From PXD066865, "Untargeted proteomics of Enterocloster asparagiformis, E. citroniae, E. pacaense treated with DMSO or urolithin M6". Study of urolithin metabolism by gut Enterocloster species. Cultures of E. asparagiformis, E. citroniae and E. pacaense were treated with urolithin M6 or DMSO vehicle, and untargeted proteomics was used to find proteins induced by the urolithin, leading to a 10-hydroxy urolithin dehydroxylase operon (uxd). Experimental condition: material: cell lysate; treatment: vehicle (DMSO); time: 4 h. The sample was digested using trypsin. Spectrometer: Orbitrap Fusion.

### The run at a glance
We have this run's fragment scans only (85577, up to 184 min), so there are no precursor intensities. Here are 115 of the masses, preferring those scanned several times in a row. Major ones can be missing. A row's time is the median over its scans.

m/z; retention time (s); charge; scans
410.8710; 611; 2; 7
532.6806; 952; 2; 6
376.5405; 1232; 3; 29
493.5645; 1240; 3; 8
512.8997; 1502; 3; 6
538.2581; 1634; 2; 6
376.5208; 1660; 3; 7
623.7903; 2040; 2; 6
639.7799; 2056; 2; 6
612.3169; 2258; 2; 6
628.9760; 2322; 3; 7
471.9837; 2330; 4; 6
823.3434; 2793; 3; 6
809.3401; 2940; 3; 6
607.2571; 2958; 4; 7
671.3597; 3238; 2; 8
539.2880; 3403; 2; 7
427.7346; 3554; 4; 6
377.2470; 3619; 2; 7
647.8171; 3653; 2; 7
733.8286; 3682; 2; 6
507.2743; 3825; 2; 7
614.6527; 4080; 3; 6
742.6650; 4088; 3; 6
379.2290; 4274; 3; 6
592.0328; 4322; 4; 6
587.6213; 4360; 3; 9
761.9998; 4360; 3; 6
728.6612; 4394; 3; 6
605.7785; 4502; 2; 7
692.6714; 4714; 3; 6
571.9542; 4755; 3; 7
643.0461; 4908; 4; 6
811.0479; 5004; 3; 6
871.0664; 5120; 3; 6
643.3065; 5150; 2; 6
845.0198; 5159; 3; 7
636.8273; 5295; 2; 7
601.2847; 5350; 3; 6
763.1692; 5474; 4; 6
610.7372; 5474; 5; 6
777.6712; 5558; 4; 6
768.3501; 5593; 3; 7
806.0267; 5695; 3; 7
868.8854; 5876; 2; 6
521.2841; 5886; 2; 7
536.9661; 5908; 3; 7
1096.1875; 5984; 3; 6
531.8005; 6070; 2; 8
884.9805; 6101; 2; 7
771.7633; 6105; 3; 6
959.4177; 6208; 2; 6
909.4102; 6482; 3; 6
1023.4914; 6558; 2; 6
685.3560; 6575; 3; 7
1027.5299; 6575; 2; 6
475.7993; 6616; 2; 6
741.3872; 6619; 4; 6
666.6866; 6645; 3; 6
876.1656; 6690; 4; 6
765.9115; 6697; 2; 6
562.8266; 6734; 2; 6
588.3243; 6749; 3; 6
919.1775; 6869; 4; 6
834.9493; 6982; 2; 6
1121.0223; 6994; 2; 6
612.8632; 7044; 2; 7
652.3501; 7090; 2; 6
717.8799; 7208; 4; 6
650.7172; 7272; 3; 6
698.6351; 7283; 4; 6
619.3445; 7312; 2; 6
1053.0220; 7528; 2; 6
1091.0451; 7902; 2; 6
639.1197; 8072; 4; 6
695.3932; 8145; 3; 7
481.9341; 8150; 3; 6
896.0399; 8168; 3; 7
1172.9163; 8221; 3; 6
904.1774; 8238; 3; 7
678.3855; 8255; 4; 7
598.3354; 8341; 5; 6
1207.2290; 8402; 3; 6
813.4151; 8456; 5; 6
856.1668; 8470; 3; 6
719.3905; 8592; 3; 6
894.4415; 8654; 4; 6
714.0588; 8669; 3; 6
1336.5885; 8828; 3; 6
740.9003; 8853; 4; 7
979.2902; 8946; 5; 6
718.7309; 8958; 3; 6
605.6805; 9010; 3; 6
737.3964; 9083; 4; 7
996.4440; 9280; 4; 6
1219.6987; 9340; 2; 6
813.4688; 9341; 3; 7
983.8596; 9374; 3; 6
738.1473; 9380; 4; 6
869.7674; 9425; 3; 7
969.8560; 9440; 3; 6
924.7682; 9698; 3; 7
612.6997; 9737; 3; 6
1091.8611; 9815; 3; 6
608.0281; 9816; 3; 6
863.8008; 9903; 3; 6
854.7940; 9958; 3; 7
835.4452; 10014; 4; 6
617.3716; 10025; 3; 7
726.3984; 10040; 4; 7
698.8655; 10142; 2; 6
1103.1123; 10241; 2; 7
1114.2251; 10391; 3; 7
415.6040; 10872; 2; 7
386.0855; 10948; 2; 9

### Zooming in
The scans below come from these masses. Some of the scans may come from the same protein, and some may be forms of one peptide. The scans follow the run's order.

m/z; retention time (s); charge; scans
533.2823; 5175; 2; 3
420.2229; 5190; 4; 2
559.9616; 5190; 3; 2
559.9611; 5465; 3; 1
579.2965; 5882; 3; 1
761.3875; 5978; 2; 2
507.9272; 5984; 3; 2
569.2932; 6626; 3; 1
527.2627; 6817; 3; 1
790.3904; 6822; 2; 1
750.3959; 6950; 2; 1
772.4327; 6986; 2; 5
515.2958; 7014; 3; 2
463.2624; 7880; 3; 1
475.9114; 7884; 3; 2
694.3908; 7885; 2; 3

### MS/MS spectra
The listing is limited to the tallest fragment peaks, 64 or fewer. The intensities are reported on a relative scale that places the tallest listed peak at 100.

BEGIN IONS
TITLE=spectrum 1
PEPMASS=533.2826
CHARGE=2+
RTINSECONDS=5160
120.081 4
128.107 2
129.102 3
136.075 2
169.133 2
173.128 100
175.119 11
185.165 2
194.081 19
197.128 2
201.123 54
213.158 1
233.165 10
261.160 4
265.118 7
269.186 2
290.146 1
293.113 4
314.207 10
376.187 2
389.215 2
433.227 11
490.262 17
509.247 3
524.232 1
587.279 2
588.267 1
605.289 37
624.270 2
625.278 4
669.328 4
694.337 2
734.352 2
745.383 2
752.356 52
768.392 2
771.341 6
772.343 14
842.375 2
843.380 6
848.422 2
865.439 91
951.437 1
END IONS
Interpreted peaks: y1 at 175.119, y2 at 290.146, y3 at 389.215, y4 at 490.262, y5 at 605.289, y6 at 752.356, y7 at 865.439, y7++ at 433.227, b2 at 201.123, b3 at 314.207, y5-H2O at 587.279, y5-NH3 at 588.267, y6-H2O at 734.352, y7-NH3 at 848.422, a2 at 173.128, internal VL-CO at 185.165, internal VL at 213.158, internal LF-CO at 233.165, internal LF at 261.160, internal LFD at 376.187, imm. F at 120.081
Putative peptide: TVLFDTVDR (firm)
Protein: Flavorubredoxin (ABID13_000168, A0A3E2VFB8, Enterocloster citroniae)

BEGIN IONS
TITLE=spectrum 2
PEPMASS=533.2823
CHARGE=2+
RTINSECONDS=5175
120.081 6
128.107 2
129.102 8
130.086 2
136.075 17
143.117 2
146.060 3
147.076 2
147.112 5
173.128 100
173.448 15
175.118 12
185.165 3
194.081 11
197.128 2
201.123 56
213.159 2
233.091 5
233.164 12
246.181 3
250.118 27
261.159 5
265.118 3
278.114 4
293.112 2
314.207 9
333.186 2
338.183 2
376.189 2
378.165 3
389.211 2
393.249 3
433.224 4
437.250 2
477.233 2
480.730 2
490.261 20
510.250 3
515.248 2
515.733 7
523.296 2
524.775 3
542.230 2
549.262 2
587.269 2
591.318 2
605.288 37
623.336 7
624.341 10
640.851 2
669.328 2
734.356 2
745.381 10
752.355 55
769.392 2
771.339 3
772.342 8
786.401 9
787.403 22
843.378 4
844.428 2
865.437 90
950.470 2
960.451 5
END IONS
Same precursor as scan 1 and at about the same time. The peaks in common include that scan's b3, y1, y3, y4, y5, y6, y7 and y7++.
Interpreted peaks: y1 at 175.118, y3 at 389.211, y4 at 490.261, y5 at 605.288, y6 at 752.355, y7 at 865.437, y7++ at 433.224, b2 at 201.123, b3 at 314.207, a2 at 173.128, internal VL-CO at 185.165, internal VL at 213.159, internal LF-CO at 233.164, internal LF at 261.159, internal LFD at 376.189, internal LFDT at 477.233, imm. F at 120.081
Putative peptide: TVLFDTVDR (firm)
Protein: Flavorubredoxin (ABID13_000168, A0A3E2VFB8, Enterocloster citroniae)

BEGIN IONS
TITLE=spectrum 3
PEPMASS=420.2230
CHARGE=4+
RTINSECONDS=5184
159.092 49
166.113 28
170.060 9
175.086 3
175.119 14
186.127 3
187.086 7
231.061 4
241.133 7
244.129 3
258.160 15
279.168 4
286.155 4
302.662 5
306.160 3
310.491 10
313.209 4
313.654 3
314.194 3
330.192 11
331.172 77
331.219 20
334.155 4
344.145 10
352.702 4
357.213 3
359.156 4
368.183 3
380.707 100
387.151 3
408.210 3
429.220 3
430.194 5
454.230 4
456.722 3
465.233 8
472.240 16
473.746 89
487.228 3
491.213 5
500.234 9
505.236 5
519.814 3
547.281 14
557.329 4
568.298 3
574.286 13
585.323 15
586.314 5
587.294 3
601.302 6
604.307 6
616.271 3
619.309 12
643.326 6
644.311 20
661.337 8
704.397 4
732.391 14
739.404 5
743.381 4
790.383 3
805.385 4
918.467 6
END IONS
Interpreted peaks: y1 at 175.119, y2 at 331.219, y2++ at 166.113, y5++ at 302.662, y6 at 661.337, y6++ at 331.172, y7++ at 380.707, y8++ at 473.746, y9++ at 547.281, b3 at 357.213, b4 at 472.240, b5 at 585.323, b6 at 732.391, b7 at 918.467, y2-H2O at 313.209, y2-NH3 at 314.194, y3-NH3 at 429.220, y5-NH3 at 587.294, y6-H2O at 643.326, y6-NH3 at 644.311, y7-NH3 at 743.381, y8-NH3++ at 465.233, b4-H2O at 454.230, b5-NH3 at 568.298, a5 at 557.329, a6 at 704.397, internal DD at 231.061, internal KD at 244.129, internal WV-CO at 258.160, internal WV at 286.155, internal FW-CO at 306.160, internal FW at 334.155, internal DDL at 344.145, internal KDD at 359.156, internal DDLF at 491.213, imm. W at 159.092
Putative peptide: IKDDLFWVGGTDRR (firm)
Protein: Flavorubredoxin (ABID13_000168, A0A3E2VFB8, Enterocloster citroniae)

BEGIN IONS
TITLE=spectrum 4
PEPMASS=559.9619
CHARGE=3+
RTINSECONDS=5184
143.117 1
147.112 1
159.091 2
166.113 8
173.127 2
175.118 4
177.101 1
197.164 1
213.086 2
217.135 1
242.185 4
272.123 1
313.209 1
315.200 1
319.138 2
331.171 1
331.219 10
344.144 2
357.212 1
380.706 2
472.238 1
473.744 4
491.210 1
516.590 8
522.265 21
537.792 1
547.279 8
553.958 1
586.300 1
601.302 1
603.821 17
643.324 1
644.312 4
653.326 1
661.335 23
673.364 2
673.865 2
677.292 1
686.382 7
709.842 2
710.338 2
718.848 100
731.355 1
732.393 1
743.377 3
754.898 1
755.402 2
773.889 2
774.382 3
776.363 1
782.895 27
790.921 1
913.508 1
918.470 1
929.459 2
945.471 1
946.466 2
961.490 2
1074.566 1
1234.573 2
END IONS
Same neutral mass as scan 3, in a different charge state and at about the same time. Recurring here: scan 3's y1, y2, y2++, y6, y6++, y7++, y8++ and y9++.
Interpreted peaks: y1 at 175.118, y2 at 331.219, y2++ at 166.113, y6 at 661.335, y6++ at 331.171, y7++ at 380.706, y8++ at 473.744, y9++ at 547.279, y10++ at 603.821, y12++ at 718.848, y13++ at 782.895, y13+++ at 522.265, b2 at 242.185, b3 at 357.212, b4 at 472.238, b6 at 732.393, b7 at 918.470, b9 at 1074.566, y2-H2O at 313.209, y5-H2O at 586.300, y6-H2O at 643.324, y6-NH3 at 644.312, y7-NH3 at 743.377, y8-NH3 at 929.459, y12-H2O++ at 709.842, y12-NH3++ at 710.338, y13-H2O++ at 773.889, y13-NH3++ at 774.382, p-H2O+++ at 553.958, internal DDL at 344.144, internal DDLF at 491.210, imm. W at 159.091
Putative peptide: IKDDLFWVGGTDRR (firm)
Protein: Flavorubredoxin (ABID13_000168, A0A3E2VFB8, Enterocloster citroniae)

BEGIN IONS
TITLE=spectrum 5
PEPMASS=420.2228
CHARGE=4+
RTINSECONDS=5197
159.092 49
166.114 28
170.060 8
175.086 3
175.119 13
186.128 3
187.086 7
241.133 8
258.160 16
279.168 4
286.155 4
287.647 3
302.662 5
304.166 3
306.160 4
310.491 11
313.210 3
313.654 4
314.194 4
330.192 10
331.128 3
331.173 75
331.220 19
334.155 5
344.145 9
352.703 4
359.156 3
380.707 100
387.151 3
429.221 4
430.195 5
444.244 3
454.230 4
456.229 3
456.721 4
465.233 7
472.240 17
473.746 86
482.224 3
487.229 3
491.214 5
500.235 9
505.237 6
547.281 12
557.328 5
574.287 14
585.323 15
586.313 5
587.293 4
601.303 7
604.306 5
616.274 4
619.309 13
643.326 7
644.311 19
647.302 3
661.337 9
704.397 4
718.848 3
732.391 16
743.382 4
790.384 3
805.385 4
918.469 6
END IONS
Same precursor as scan 3 and at about the same time. Shared peaks include that scan's y2, y2++, y5++, y6, y6++, y7++, y8++ and y9++.
Interpreted peaks: y1 at 175.119, y2 at 331.220, y2++ at 166.114, y5++ at 302.662, y6 at 661.337, y6++ at 331.173, y7++ at 380.707, y8++ at 473.746, y9++ at 547.281, y12++ at 718.848, b4 at 472.240, b5 at 585.323, b6 at 732.391, b7 at 918.469, y2-H2O at 313.210, y2-NH3 at 314.194, y3-NH3 at 429.221, y5-NH3 at 587.293, y6-H2O at 643.326, y6-NH3 at 644.311, y7-NH3 at 743.382, y8-NH3++ at 465.233, b4-H2O at 454.230, a4 at 444.244, a5 at 557.328, a6 at 704.397, internal WV-CO at 258.160, internal WV at 286.155, internal FW-CO at 306.160, internal FW at 334.155, internal DDL at 344.145, internal KDD at 359.156, internal DDLF at 491.214, imm. W at 159.092
Putative peptide: IKDDLFWVGGTDRR (firm)
Protein: Flavorubredoxin (ABID13_000168, A0A3E2VFB8, Enterocloster citroniae)

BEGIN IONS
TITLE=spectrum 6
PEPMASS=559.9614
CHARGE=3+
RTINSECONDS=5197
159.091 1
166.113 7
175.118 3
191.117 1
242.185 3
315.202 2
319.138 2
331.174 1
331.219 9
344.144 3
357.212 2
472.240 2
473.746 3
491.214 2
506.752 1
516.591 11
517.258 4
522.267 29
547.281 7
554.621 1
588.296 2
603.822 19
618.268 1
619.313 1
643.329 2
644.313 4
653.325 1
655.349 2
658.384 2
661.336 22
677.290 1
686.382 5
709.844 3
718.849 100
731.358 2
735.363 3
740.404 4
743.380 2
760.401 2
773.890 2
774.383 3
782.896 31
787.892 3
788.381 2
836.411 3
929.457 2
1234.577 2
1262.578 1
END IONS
The same neutral mass as scan 5, at another charge and at about the same time. Recurring here: that scan's y1, y2, y2++, y6, y6++, y8++, y9++ and y12++.
Interpreted peaks: y1 at 175.118, y2 at 331.219, y2++ at 166.113, y6 at 661.336, y6++ at 331.174, y7 at 760.401, y8++ at 473.746, y9++ at 547.281, y10++ at 603.822, y12++ at 718.849, y13++ at 782.896, y13+++ at 522.267, b2 at 242.185, b3 at 357.212, b4 at 472.240, y6-H2O at 643.329, y6-NH3 at 644.313, y7-NH3 at 743.380, y8-NH3 at 929.457, y12-H2O++ at 709.844, y13-H2O++ at 773.890, y13-NH3++ at 774.383, internal DDL at 344.144, internal DDLF at 491.214, imm. W at 159.091
Putative peptide: IKDDLFWVGGTDRR (firm)
Protein: Flavorubredoxin (ABID13_000168, A0A3E2VFB8, Enterocloster citroniae)

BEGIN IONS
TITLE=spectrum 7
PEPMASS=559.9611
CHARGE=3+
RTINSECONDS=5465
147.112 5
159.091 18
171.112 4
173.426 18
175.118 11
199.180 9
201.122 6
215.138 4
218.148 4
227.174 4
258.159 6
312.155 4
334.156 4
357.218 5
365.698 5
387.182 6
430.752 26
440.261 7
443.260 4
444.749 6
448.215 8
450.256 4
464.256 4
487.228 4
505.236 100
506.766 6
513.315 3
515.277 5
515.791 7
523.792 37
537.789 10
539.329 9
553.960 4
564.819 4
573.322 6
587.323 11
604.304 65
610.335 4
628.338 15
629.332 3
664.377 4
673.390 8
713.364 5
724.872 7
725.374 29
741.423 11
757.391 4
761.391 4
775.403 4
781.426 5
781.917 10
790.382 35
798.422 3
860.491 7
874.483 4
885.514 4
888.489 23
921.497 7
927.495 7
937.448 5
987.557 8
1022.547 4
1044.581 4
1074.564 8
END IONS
Interpreted peaks: y1 at 175.118, y4 at 448.215, y5 at 505.236, y6 at 604.304, y7 at 790.382, y8 at 937.448, y13++ at 761.391, b4 at 513.315, b5 at 628.338, b6 at 741.423, b7 at 888.489, b7++ at 444.749, b8 at 1074.564, b8++ at 537.789, b9++ at 587.323, y5-H2O at 487.228, y7-NH3++ at 387.182, b5-H2O at 610.335, a7 at 860.491, p-H2O+++ at 553.960, internal FW at 334.156, imm. W at 159.091
Putative peptide: RIKDDLFWVGGTDR (firm)
Protein: Flavorubredoxin (ABID13_000168, A0A3E2VFB8, Enterocloster citroniae)

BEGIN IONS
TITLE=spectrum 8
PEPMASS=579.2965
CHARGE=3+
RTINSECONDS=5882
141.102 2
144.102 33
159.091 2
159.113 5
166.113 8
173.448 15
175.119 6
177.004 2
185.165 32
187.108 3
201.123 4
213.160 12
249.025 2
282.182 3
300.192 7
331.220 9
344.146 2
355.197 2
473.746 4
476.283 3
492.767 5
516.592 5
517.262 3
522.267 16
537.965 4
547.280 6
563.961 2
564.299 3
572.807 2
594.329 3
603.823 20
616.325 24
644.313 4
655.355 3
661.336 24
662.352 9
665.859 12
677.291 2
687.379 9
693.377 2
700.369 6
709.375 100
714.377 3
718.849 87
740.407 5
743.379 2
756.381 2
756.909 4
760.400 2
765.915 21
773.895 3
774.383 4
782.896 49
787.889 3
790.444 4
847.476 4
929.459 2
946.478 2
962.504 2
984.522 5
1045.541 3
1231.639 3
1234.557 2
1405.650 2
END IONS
Interpreted peaks: y1 at 175.119, y2 at 331.220, y2++ at 166.113, y6 at 661.336, y7 at 760.400, y8 at 946.478, y8++ at 473.746, y9++ at 547.280, y10++ at 603.823, y12++ at 718.849, b2 at 300.192, b12 at 1405.650, y6-NH3 at 644.313, y7-NH3 at 743.379, y8-NH3 at 929.459, b2-H2O at 282.182, internal DDL at 344.146, imm. W at 159.091
Putative peptide: IK[Carboxymethyl]DDLFWVGGTDRR (tentative)
Protein: Flavorubredoxin (ABID13_000168, A0A3E2VFB8, Enterocloster citroniae), if the peptide is right

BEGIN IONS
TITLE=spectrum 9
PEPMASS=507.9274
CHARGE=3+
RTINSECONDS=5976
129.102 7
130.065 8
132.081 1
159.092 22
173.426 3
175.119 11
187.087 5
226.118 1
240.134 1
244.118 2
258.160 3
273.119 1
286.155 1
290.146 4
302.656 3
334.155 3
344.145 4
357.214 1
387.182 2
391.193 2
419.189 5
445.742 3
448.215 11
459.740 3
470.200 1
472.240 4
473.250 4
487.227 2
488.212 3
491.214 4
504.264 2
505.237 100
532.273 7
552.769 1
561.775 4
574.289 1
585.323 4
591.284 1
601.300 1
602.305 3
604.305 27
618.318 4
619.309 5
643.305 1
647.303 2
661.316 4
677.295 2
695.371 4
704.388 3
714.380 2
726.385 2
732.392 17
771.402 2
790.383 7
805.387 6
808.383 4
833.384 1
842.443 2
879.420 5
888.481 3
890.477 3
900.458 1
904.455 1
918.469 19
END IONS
Relative to scan 7, the neutral mass is about 156.10 Da lighter. The peaks in common include scan 7's y1, y4, y5, y6 and y7. Moved by the same mass: scan 7's b4 to 357.214 (b3 here), b5 to 472.240 (b4 here), b6 to 585.323 (b5 here), b7 to 732.392 (b6 here), b8 to 918.469 (b7 here).
Interpreted peaks: y1 at 175.119, y2 at 290.146, y3 at 391.193, y4 at 448.215, y5 at 505.237, y6 at 604.305, y6++ at 302.656, y7 at 790.383, b3 at 357.214, b4 at 472.240, b5 at 585.323, b6 at 732.392, b7 at 918.469, b7++ at 459.740, y2-NH3 at 273.119, y5-H2O at 487.227, y5-NH3 at 488.212, y5-H2O++ at 244.118, y7-NH3++ at 387.182, b6-H2O at 714.380, b7-H2O at 900.458, a7 at 890.477, internal WV-CO at 258.160, internal WV at 286.155, internal FW at 334.155, internal DDL at 344.145, internal DDLF at 491.214, imm. W at 159.092
Putative peptide: IKDDLFWVGGTDR (firm)
Protein: Flavorubredoxin (ABID13_000168, A0A3E2VFB8, Enterocloster citroniae)

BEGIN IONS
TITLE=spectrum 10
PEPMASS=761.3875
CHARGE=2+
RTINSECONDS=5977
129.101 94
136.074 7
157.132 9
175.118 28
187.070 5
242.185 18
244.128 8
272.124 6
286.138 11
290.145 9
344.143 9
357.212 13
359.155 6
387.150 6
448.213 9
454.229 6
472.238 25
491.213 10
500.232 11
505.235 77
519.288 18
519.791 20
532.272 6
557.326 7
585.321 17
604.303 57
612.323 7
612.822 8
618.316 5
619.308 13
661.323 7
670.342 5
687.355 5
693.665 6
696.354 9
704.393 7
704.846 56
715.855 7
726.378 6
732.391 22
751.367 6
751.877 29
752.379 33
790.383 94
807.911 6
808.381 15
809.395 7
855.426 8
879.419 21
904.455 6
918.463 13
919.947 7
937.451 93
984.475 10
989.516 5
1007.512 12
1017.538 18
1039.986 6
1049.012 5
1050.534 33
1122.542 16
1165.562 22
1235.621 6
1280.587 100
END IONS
Same neutral mass as scan 9, in a different charge state and at about the same time. Shared peaks include scan 9's b6, b7, y1, y2, y4, y5, y6 and y7.
Interpreted peaks: y1 at 175.118, y2 at 290.145, y4 at 448.213, y5 at 505.235, y6 at 604.303, y7 at 790.383, y8 at 937.451, y9 at 1050.534, y10 at 1165.562, y11 at 1280.587, y12++ at 704.846, b2 at 242.185, b3 at 357.212, b4 at 472.238, b5 at 585.321, b6 at 732.391, b7 at 918.463, b8 at 1017.538, b4-H2O at 454.229, a5 at 557.326, a6 at 704.393, p-H2O++ at 752.379, internal KD at 244.128, internal DDL at 344.143, internal KDD at 359.155, internal DDLF at 491.213
Putative peptide: IKDDLFWVGGTDR (firm)
Protein: Flavorubredoxin (ABID13_000168, A0A3E2VFB8, Enterocloster citroniae)

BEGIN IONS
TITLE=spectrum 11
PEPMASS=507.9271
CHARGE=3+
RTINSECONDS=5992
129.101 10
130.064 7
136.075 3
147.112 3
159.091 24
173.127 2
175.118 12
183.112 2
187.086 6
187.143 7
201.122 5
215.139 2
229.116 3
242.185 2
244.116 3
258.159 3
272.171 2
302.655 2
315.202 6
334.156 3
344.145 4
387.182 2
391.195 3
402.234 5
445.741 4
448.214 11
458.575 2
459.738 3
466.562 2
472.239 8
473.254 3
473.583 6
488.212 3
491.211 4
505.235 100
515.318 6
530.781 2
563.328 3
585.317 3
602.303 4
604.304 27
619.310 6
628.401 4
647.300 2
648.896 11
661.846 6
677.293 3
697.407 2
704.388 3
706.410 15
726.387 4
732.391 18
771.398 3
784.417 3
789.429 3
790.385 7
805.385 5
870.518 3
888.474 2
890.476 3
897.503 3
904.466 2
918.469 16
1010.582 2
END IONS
Same precursor as scan 9 and at about the same time. Shared peaks include that scan's b7++, y1, y3, y4, y5, y6, y6++ and y7.
Interpreted peaks: y1 at 175.118, y3 at 391.195, y4 at 448.214, y5 at 505.235, y6 at 604.304, y6++ at 302.655, y7 at 790.385, b2 at 242.185, b4 at 472.239, b5 at 585.317, b6 at 732.391, b7 at 918.469, b7++ at 459.738, y5-NH3 at 488.212, y5-H2O++ at 244.116, y7-NH3++ at 387.182, a7 at 890.476, internal DL-CO at 201.122, internal DL at 229.116, internal FW at 334.156, internal DDL at 344.145, internal DDLF at 491.211, imm. W at 159.091
Putative peptide: IKDDLFWVGGTDR (firm)
Protein: Flavorubredoxin (ABID13_000168, A0A3E2VFB8, Enterocloster citroniae)

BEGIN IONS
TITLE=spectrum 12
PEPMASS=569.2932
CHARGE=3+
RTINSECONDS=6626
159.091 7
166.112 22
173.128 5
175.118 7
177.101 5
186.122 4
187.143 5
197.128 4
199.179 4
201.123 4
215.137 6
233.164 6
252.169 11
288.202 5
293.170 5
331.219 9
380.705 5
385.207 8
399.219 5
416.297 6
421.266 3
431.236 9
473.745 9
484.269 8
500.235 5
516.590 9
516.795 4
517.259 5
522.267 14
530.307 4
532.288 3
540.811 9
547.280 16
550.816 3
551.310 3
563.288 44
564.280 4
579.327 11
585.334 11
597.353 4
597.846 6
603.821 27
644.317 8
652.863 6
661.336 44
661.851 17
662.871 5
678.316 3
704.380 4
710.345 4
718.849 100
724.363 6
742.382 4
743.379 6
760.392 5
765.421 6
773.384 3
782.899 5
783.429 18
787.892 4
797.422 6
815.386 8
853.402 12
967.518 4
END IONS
Relative to scan 4, the neutral mass is about 27.99 Da heavier. Shared peaks include that scan's y2, y2++, y6, y9++, y10++, y12++, y13++ and y13+++. Moved by the same mass: that scan's b3 to 385.207, b4 to 500.235, b6 to 760.392.
Interpreted peaks: y1 at 175.118, y2 at 331.219, y2++ at 166.112, y6 at 661.336, y9++ at 547.280, y10++ at 603.821, y12++ at 718.849, y13++ at 782.899, y13+++ at 522.267, b3 at 385.207, b4 at 500.235, b6 at 760.392, y6-NH3 at 644.317, y7-NH3 at 743.379, b2-H2O at 252.169, b6-H2O at 742.382, p-H2O+++ at 563.288, imm. W at 159.091
Putative peptide: [Formyl]-IKDDLFWVGGTDRR (good)
Protein: Flavorubredoxin (ABID13_000168, A0A3E2VFB8, Enterocloster citroniae)

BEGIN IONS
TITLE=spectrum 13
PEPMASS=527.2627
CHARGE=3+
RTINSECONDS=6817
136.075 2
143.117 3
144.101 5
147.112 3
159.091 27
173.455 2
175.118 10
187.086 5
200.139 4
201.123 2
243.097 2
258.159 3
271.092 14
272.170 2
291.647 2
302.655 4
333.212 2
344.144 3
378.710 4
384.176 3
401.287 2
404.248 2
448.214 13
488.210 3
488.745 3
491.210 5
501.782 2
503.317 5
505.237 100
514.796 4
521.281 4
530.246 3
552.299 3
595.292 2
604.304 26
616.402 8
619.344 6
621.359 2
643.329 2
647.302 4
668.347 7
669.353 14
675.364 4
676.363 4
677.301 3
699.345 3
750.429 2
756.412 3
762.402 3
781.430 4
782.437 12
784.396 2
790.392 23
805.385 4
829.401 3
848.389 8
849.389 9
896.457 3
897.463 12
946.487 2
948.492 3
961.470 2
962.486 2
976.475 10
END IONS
Against scan 10, the neutral mass is about 58.01 Da heavier. The peaks in common include scan 10's y1, y4, y5 and y6. Shifted by that mass: that scan's b4 to 530.246, b5 to 643.329, b6 to 790.392, b7 to 976.475.
Interpreted peaks: y1 at 175.118, y4 at 448.214, y5 at 505.237, y6 at 604.304, y6++ at 302.655, b4 at 530.246, b5 at 643.329, b6 at 790.392, b7 at 976.475, b7++ at 488.745, b10++ at 595.292, y5-NH3 at 488.210, a6 at 762.402, internal DDL at 344.144, internal DDLF at 491.210, imm. W at 159.091
Putative peptide: IK[Carboxymethyl]DDLFWVGGTDR (fair)
Protein: Flavorubredoxin (ABID13_000168, A0A3E2VFB8, Enterocloster citroniae), if the peptide is right

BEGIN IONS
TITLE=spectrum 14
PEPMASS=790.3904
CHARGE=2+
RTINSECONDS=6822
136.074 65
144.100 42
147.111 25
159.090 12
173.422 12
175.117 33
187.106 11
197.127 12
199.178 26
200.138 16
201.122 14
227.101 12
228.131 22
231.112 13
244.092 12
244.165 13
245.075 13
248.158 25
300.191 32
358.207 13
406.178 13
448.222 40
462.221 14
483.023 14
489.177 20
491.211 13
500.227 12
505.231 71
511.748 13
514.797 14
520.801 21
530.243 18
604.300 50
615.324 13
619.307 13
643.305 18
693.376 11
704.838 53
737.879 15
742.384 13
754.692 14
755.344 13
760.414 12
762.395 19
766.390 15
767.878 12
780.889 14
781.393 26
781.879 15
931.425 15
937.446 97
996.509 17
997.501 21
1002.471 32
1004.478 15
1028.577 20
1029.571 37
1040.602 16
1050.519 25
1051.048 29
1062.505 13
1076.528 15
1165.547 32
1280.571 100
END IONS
Compared with scan 10, the neutral mass is about 58.01 Da heavier. The peaks in common include scan 10's y1, y4, y5, y6, y8, y9, y10 and y11. Moved by the same mass: scan 10's b2 to 300.191, b4 to 530.243.
Interpreted peaks: y1 at 175.117, y4 at 448.222, y5 at 505.231, y6 at 604.300, y8 at 937.446, y9 at 1050.519, y10 at 1165.547, y11 at 1280.571, b2 at 300.191, b4 at 530.243, p-H2O++ at 781.393, p-NH3++ at 781.879, internal DDLF at 491.211, imm. W at 159.090
Putative peptide: IK[Carboxymethyl]DDLFWVGGTDR (tentative)
Protein: Flavorubredoxin (ABID13_000168, A0A3E2VFB8, Enterocloster citroniae), if the peptide is right

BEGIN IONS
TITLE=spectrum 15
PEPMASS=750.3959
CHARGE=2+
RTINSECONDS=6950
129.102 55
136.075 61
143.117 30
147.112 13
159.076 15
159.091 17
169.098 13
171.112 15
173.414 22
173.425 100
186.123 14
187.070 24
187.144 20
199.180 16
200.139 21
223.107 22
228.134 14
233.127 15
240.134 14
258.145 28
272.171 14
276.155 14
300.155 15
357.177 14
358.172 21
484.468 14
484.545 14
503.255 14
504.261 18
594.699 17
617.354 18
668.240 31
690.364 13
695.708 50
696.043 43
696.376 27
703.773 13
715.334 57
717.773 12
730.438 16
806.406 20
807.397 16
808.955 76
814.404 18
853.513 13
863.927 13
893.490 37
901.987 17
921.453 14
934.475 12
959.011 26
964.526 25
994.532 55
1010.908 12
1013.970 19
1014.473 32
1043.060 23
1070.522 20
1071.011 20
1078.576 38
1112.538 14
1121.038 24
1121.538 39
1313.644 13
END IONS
Interpreted peaks: y1 at 147.112, y2 at 276.155, y4 at 504.261, y5 at 617.354, y6 at 730.438, y7 at 893.490, y8 at 964.526, y9 at 1078.576, b2 at 171.112, b3 at 258.145, y1-H2O at 129.102, b3-H2O at 240.134, a2 at 143.117, imm. Y at 136.075
Putative peptide: GISYNAYLLLDEK as its M+1 isotope (firm)
Protein: Flavorubredoxin (ABID13_000168, A0A3E2VFB8, Enterocloster citroniae)

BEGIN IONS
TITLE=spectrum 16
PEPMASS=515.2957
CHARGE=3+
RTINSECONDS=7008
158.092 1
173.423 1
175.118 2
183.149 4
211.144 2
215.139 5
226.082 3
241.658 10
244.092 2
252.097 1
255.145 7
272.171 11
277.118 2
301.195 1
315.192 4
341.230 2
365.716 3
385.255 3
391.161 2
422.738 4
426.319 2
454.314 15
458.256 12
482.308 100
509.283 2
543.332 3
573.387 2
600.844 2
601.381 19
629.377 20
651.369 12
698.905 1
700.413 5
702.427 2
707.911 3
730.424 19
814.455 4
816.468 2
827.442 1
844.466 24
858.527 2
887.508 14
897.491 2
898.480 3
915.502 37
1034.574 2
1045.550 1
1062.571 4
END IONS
Interpreted peaks: y1 at 175.118, y2 at 272.171, y3 at 385.255, y4 at 482.308, y4++ at 241.658, y5 at 629.377, y5++ at 315.192, y6 at 700.413, y7 at 814.455, b3 at 341.230, b4 at 454.314, b5 at 601.381, b5++ at 301.195, b6 at 730.424, b6++ at 365.716, b7 at 844.466, b7++ at 422.738, b8 at 915.502, b8++ at 458.256, b9 at 1062.571, y1-NH3 at 158.092, y2-NH3 at 255.145, b7-NH3 at 827.442, b8-H2O at 897.491, b8-NH3 at 898.480, b9-NH3 at 1045.550, a4 at 426.319, a5 at 573.387, a6 at 702.427, a7 at 816.468, a8 at 887.508, a9 at 1034.574, internal PI-CO at 183.149, internal PI at 211.144, internal EN-H2O at 226.082, internal EN at 244.092, internal FE at 277.118, internal FEN at 391.161
Putative peptide: RLALFENAFPIPR (firm)
Protein: Flavorubredoxin (ABID13_000168, A0A3E2VFB8, Enterocloster citroniae)

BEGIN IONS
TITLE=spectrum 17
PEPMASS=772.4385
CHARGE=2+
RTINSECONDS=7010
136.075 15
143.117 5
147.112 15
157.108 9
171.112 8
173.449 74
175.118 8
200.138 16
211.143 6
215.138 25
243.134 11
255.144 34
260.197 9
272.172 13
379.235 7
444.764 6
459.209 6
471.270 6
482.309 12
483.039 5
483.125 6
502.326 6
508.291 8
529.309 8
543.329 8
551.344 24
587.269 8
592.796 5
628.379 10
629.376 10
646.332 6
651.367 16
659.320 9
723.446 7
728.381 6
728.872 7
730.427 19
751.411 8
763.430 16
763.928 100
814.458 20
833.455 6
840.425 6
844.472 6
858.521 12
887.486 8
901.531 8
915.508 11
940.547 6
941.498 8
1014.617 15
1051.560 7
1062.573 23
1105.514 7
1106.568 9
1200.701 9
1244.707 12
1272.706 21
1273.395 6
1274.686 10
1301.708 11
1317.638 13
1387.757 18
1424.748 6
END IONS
The same neutral mass as scan 16, at another charge and at about the same time. The peaks in common include that scan's b7, b8, b9, y1, y2, y4, y5 and y7.
Interpreted peaks: y1 at 175.118, y2 at 272.172, y4 at 482.309, y5 at 629.376, y7 at 814.458, y11 at 1274.686, y12 at 1387.757, b6 at 730.427, b7 at 844.472, b8 at 915.508, b9 at 1062.573, b11 at 1272.706, y1-H2O at 157.108, y2-NH3 at 255.144, a11 at 1244.707, p-H2O++ at 763.430, p-NH3++ at 763.928
Putative peptide: RLALFENAFPIPR (firm)
Protein: Flavorubredoxin (ABID13_000168, A0A3E2VFB8, Enterocloster citroniae)

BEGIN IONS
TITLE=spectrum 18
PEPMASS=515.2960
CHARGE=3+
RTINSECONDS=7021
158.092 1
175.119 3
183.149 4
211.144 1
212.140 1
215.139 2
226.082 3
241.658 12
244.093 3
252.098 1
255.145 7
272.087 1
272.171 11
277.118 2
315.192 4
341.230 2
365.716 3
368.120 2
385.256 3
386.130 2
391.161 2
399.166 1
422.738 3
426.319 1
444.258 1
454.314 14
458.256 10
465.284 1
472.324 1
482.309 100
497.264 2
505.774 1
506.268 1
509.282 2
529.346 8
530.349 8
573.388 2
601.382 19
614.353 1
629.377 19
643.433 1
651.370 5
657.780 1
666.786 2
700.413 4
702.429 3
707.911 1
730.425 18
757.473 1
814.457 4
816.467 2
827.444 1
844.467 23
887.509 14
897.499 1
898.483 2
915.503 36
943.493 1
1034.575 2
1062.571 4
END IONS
Same precursor as scan 16 and at about the same time. Recurring here: scan 16's y2, y3, y4, y4++, y5, y5++, y6 and y7.
Interpreted peaks: y1 at 175.119, y2 at 272.171, y3 at 385.256, y4 at 482.309, y4++ at 241.658, y5 at 629.377, y5++ at 315.192, y6 at 700.413, y7 at 814.457, y8 at 943.493, b3 at 341.230, b4 at 454.314, b5 at 601.382, b6 at 730.425, b6++ at 365.716, b7 at 844.467, b7++ at 422.738, b8 at 915.503, b8++ at 458.256, b9 at 1062.571, y1-NH3 at 158.092, y2-NH3 at 255.145, y4-NH3 at 465.284, b7-NH3 at 827.444, b8-H2O at 897.499, b8-NH3 at 898.483, a4 at 426.319, a5 at 573.388, a6 at 702.429, a7 at 816.467, a8 at 887.509, a9 at 1034.575, internal PI-CO at 183.149, internal PI at 211.144, internal EN-H2O at 226.082, internal EN at 244.093, internal FE at 277.118, internal FEN at 391.161
Putative peptide: RLALFENAFPIPR (firm)
Protein: Flavorubredoxin (ABID13_000168, A0A3E2VFB8, Enterocloster citroniae)

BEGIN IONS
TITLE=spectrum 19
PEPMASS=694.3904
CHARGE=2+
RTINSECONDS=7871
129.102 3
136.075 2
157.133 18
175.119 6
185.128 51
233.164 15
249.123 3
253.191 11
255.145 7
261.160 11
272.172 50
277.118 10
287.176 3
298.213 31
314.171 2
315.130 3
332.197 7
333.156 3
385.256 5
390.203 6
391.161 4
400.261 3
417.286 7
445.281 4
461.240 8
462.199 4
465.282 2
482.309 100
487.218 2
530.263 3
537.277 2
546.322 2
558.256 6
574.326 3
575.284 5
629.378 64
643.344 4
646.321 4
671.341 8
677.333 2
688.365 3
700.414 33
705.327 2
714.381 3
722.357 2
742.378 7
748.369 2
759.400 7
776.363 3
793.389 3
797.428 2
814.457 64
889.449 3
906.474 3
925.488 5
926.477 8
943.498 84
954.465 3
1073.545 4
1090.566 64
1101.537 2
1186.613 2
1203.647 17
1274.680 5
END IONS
Compared with scan 17, this peptide measures about 156.10 Da lighter. Recurring here: that scan's y1, y2, y4, y5, y7 and y11. Moved by the same mass: that scan's b6 to 574.326 (b5 here), b7 to 688.365 (b6 here), b8 to 759.400 (b7 here), b9 to 906.474 (b8 here).
Interpreted peaks: y1 at 175.119, y2 at 272.172, y3 at 385.256, y4 at 482.309, y5 at 629.378, y6 at 700.414, y7 at 814.457, y8 at 943.498, y9 at 1090.566, y10 at 1203.647, y11 at 1274.680, b2 at 185.128, b3 at 298.213, b4 at 445.281, b5 at 574.326, b6 at 688.365, b7 at 759.400, b8 at 906.474, y2-NH3 at 255.145, y4-NH3 at 465.282, y7-NH3 at 797.428, y8-H2O at 925.488, y8-NH3 at 926.477, y9-NH3 at 1073.545, y9-NH3++ at 537.277, b6-NH3 at 671.341, b7-NH3 at 742.378, b8-NH3 at 889.449, a2 at 157.133, a4 at 417.286, internal LF-CO at 233.164, internal FE-CO at 249.123, internal LF at 261.160, internal FE at 277.118, internal ENA at 315.130, internal ALF at 332.197, internal NAF at 333.156, internal LFE at 390.203, internal FEN at 391.161, internal ALFE at 461.240, internal FENA at 462.199
Putative peptide: LALFENAFPIPR (firm)
Protein: Flavorubredoxin (ABID13_000168, A0A3E2VFB8, Enterocloster citroniae)

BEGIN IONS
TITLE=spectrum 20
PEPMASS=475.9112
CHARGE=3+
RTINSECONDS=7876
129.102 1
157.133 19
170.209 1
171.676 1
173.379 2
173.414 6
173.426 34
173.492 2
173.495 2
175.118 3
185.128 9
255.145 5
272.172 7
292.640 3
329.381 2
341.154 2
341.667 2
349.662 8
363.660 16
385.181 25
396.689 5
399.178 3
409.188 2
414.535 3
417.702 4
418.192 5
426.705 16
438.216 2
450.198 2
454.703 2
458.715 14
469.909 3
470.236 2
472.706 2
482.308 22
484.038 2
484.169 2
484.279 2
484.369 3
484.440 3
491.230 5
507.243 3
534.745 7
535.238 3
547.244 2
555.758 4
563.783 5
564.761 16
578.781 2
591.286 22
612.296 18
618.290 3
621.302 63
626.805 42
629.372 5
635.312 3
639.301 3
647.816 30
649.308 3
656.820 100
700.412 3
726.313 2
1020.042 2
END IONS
Against scan 19, the neutral mass is about 37.95 Da heavier. Shared peaks include that scan's b2, y1, y2, y4, y5 and y6. Moved by the same mass: scan 19's b6 to 726.313.
Interpreted peaks: y1 at 175.118, y2 at 272.172, y4 at 482.308, y5 at 629.372, y6 at 700.412, y8++ at 491.230, y9++ at 564.761, y10++ at 621.302, y10+++ at 414.535, y11++ at 656.820, y11+++ at 438.216, b2 at 185.128, b6 at 726.313, y2-NH3 at 255.145, y9-H2O++ at 555.758, y10-H2O++ at 612.296, y11-H2O++ at 647.816, a2 at 157.133, p-H2O+++ at 469.909, p-NH3+++ at 470.236
Putative peptide: LALFENAFPIPR and a calcium ion in place of two protons (+37.947 Da), position not fixed by the fragments (good)
Protein: Flavorubredoxin (ABID13_000168, A0A3E2VFB8, Enterocloster citroniae)

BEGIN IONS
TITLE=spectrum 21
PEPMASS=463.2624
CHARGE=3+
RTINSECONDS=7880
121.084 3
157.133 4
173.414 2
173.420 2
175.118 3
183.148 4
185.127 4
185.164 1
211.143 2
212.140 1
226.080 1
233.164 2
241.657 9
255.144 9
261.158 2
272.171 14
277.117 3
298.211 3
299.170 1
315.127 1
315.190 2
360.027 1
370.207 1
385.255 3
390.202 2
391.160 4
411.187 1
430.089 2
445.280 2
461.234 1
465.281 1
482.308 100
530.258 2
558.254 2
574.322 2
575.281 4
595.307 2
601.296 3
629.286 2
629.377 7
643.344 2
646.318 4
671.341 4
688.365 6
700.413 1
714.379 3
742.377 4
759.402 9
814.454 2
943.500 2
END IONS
Same neutral mass as scan 19, in a different charge state and at about the same time. The peaks in common include scan 19's y1, y2, y3, y4, y5, y6, y7 and y8.
Interpreted peaks: y1 at 175.118, y2 at 272.171, y3 at 385.255, y4 at 482.308, y4++ at 241.657, y5 at 629.377, y5++ at 315.190, y6 at 700.413, y7 at 814.454, y8 at 943.500, b2 at 185.127, b3 at 298.211, b4 at 445.280, b5 at 574.322, b6 at 688.365, b7 at 759.402, y2-NH3 at 255.144, y4-NH3 at 465.281, b6-NH3 at 671.341, b7-NH3 at 742.377, a2 at 157.133, internal PI-CO at 183.148, internal PI at 211.143, internal LF-CO at 233.164, internal LF at 261.158, internal FE at 277.117, internal ENA at 315.127, internal LFE at 390.202, internal FEN at 391.160
Putative peptide: LALFENAFPIPR (firm)
Protein: Flavorubredoxin (ABID13_000168, A0A3E2VFB8, Enterocloster citroniae)

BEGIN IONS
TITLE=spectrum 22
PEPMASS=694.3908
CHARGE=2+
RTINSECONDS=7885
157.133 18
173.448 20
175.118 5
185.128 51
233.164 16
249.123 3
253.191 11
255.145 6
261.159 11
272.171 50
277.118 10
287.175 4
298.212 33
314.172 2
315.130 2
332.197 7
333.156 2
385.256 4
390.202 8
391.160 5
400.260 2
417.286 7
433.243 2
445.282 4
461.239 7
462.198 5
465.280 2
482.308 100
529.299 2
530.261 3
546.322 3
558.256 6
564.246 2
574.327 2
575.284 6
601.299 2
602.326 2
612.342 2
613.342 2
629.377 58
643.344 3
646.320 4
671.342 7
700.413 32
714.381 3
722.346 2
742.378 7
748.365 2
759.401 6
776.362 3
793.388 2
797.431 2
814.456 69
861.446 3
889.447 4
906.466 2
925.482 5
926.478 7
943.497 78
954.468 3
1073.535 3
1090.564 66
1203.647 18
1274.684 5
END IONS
The same precursor as scan 19 and at about the same time. Recurring here: scan 19's y4, y5, y6, y7, y8, y9, y10 and y11.
Interpreted peaks: y1 at 175.118, y2 at 272.171, y3 at 385.256, y4 at 482.308, y5 at 629.377, y6 at 700.413, y7 at 814.456, y8 at 943.497, y9 at 1090.564, y10 at 1203.647, y10++ at 602.326, y11 at 1274.684, b2 at 185.128, b3 at 298.212, b4 at 445.282, b5 at 574.327, b7 at 759.401, b8 at 906.466, y2-NH3 at 255.145, y4-NH3 at 465.280, y5-NH3 at 612.342, y7-NH3 at 797.431, y8-H2O at 925.482, y8-NH3 at 926.478, y9-NH3 at 1073.535, b6-NH3 at 671.342, b7-NH3 at 742.378, b8-NH3 at 889.447, a2 at 157.133, a4 at 417.286, internal LF-CO at 233.164, internal FE-CO at 249.123, internal LF at 261.159, internal FE at 277.118, internal ENA at 315.130, internal ALF at 332.197, internal NAF at 333.156, internal LFE at 390.202, internal FEN at 391.160, internal ALFE at 461.239, internal FENA at 462.198
Putative peptide: LALFENAFPIPR (firm)
Protein: Flavorubredoxin (ABID13_000168, A0A3E2VFB8, Enterocloster citroniae)

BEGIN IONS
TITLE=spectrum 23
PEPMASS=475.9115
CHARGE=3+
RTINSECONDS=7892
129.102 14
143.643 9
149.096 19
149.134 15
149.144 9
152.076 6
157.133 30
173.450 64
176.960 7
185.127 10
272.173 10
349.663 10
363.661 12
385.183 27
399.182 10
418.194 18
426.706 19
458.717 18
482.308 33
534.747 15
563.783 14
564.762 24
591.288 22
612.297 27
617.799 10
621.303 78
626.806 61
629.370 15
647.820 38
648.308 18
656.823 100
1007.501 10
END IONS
The same precursor as scan 20 and at about the same time. Recurring here: scan 20's b2, y2, y4, y5, y9++, y10++ and y11++.
Interpreted peaks: y2 at 272.173, y4 at 482.308, y5 at 629.370, y9++ at 564.762, y10++ at 621.303, y11++ at 656.823, b2 at 185.127, y10-H2O++ at 612.297, y11-H2O++ at 647.820, y11-NH3++ at 648.308, a2 at 157.133
Putative peptide: LALFENAFPIPR with a calcium ion in place of two protons (+37.947 Da) (unlocalised) (good)
Protein: Flavorubredoxin (ABID13_000168, A0A3E2VFB8, Enterocloster citroniae)

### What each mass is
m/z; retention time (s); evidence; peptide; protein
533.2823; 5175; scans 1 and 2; TVLFDTVDR; Flavorubredoxin (A0A3E2VFB8)
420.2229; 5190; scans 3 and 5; IKDDLFWVGGTDRR; Flavorubredoxin (A0A3E2VFB8)
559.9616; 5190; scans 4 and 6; IKDDLFWVGGTDRR; Flavorubredoxin (A0A3E2VFB8)
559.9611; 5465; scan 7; RIKDDLFWVGGTDR; Flavorubredoxin (A0A3E2VFB8)
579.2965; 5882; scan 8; IK[Carboxymethyl]DDLFWVGGTDRR (only a guess); Flavorubredoxin (A0A3E2VFB8), if the peptide is right
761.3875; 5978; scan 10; IKDDLFWVGGTDR; Flavorubredoxin (A0A3E2VFB8)
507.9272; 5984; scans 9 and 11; IKDDLFWVGGTDR; Flavorubredoxin (A0A3E2VFB8)
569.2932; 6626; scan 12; [Formyl]-IKDDLFWVGGTDRR; Flavorubredoxin (A0A3E2VFB8)
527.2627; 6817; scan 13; IK[Carboxymethyl]DDLFWVGGTDR (uncertain); Flavorubredoxin (A0A3E2VFB8), if the peptide is right
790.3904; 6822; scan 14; IK[Carboxymethyl]DDLFWVGGTDR (uncertain); Flavorubredoxin (A0A3E2VFB8), if the peptide is right
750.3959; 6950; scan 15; GISYNAYLLLDEK as its M+1 isotope; Flavorubredoxin (A0A3E2VFB8)
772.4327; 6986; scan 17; RLALFENAFPIPR; Flavorubredoxin (A0A3E2VFB8)
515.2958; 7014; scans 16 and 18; RLALFENAFPIPR; Flavorubredoxin (A0A3E2VFB8)
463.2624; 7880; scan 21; LALFENAFPIPR; Flavorubredoxin (A0A3E2VFB8)
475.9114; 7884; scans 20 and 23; LALFENAFPIPR with a calcium ion in place of two protons (+37.947 Da); the site is not settled; Flavorubredoxin (A0A3E2VFB8)
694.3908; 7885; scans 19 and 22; LALFENAFPIPR; Flavorubredoxin (A0A3E2VFB8)

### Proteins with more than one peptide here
- Scans 1, 2, 3, 4, 5, 6, 7, 9, 10, 11, 12, 15, 16, 17, 18, 19, 20, 21, 22 and 23: 7 peptides of Flavorubredoxin (ABID13_000168, A0A3E2VFB8, Enterocloster citroniae). These scans cover residues 6-54 of its 400 residues. Scans 8, 13 and 14 may belong here too.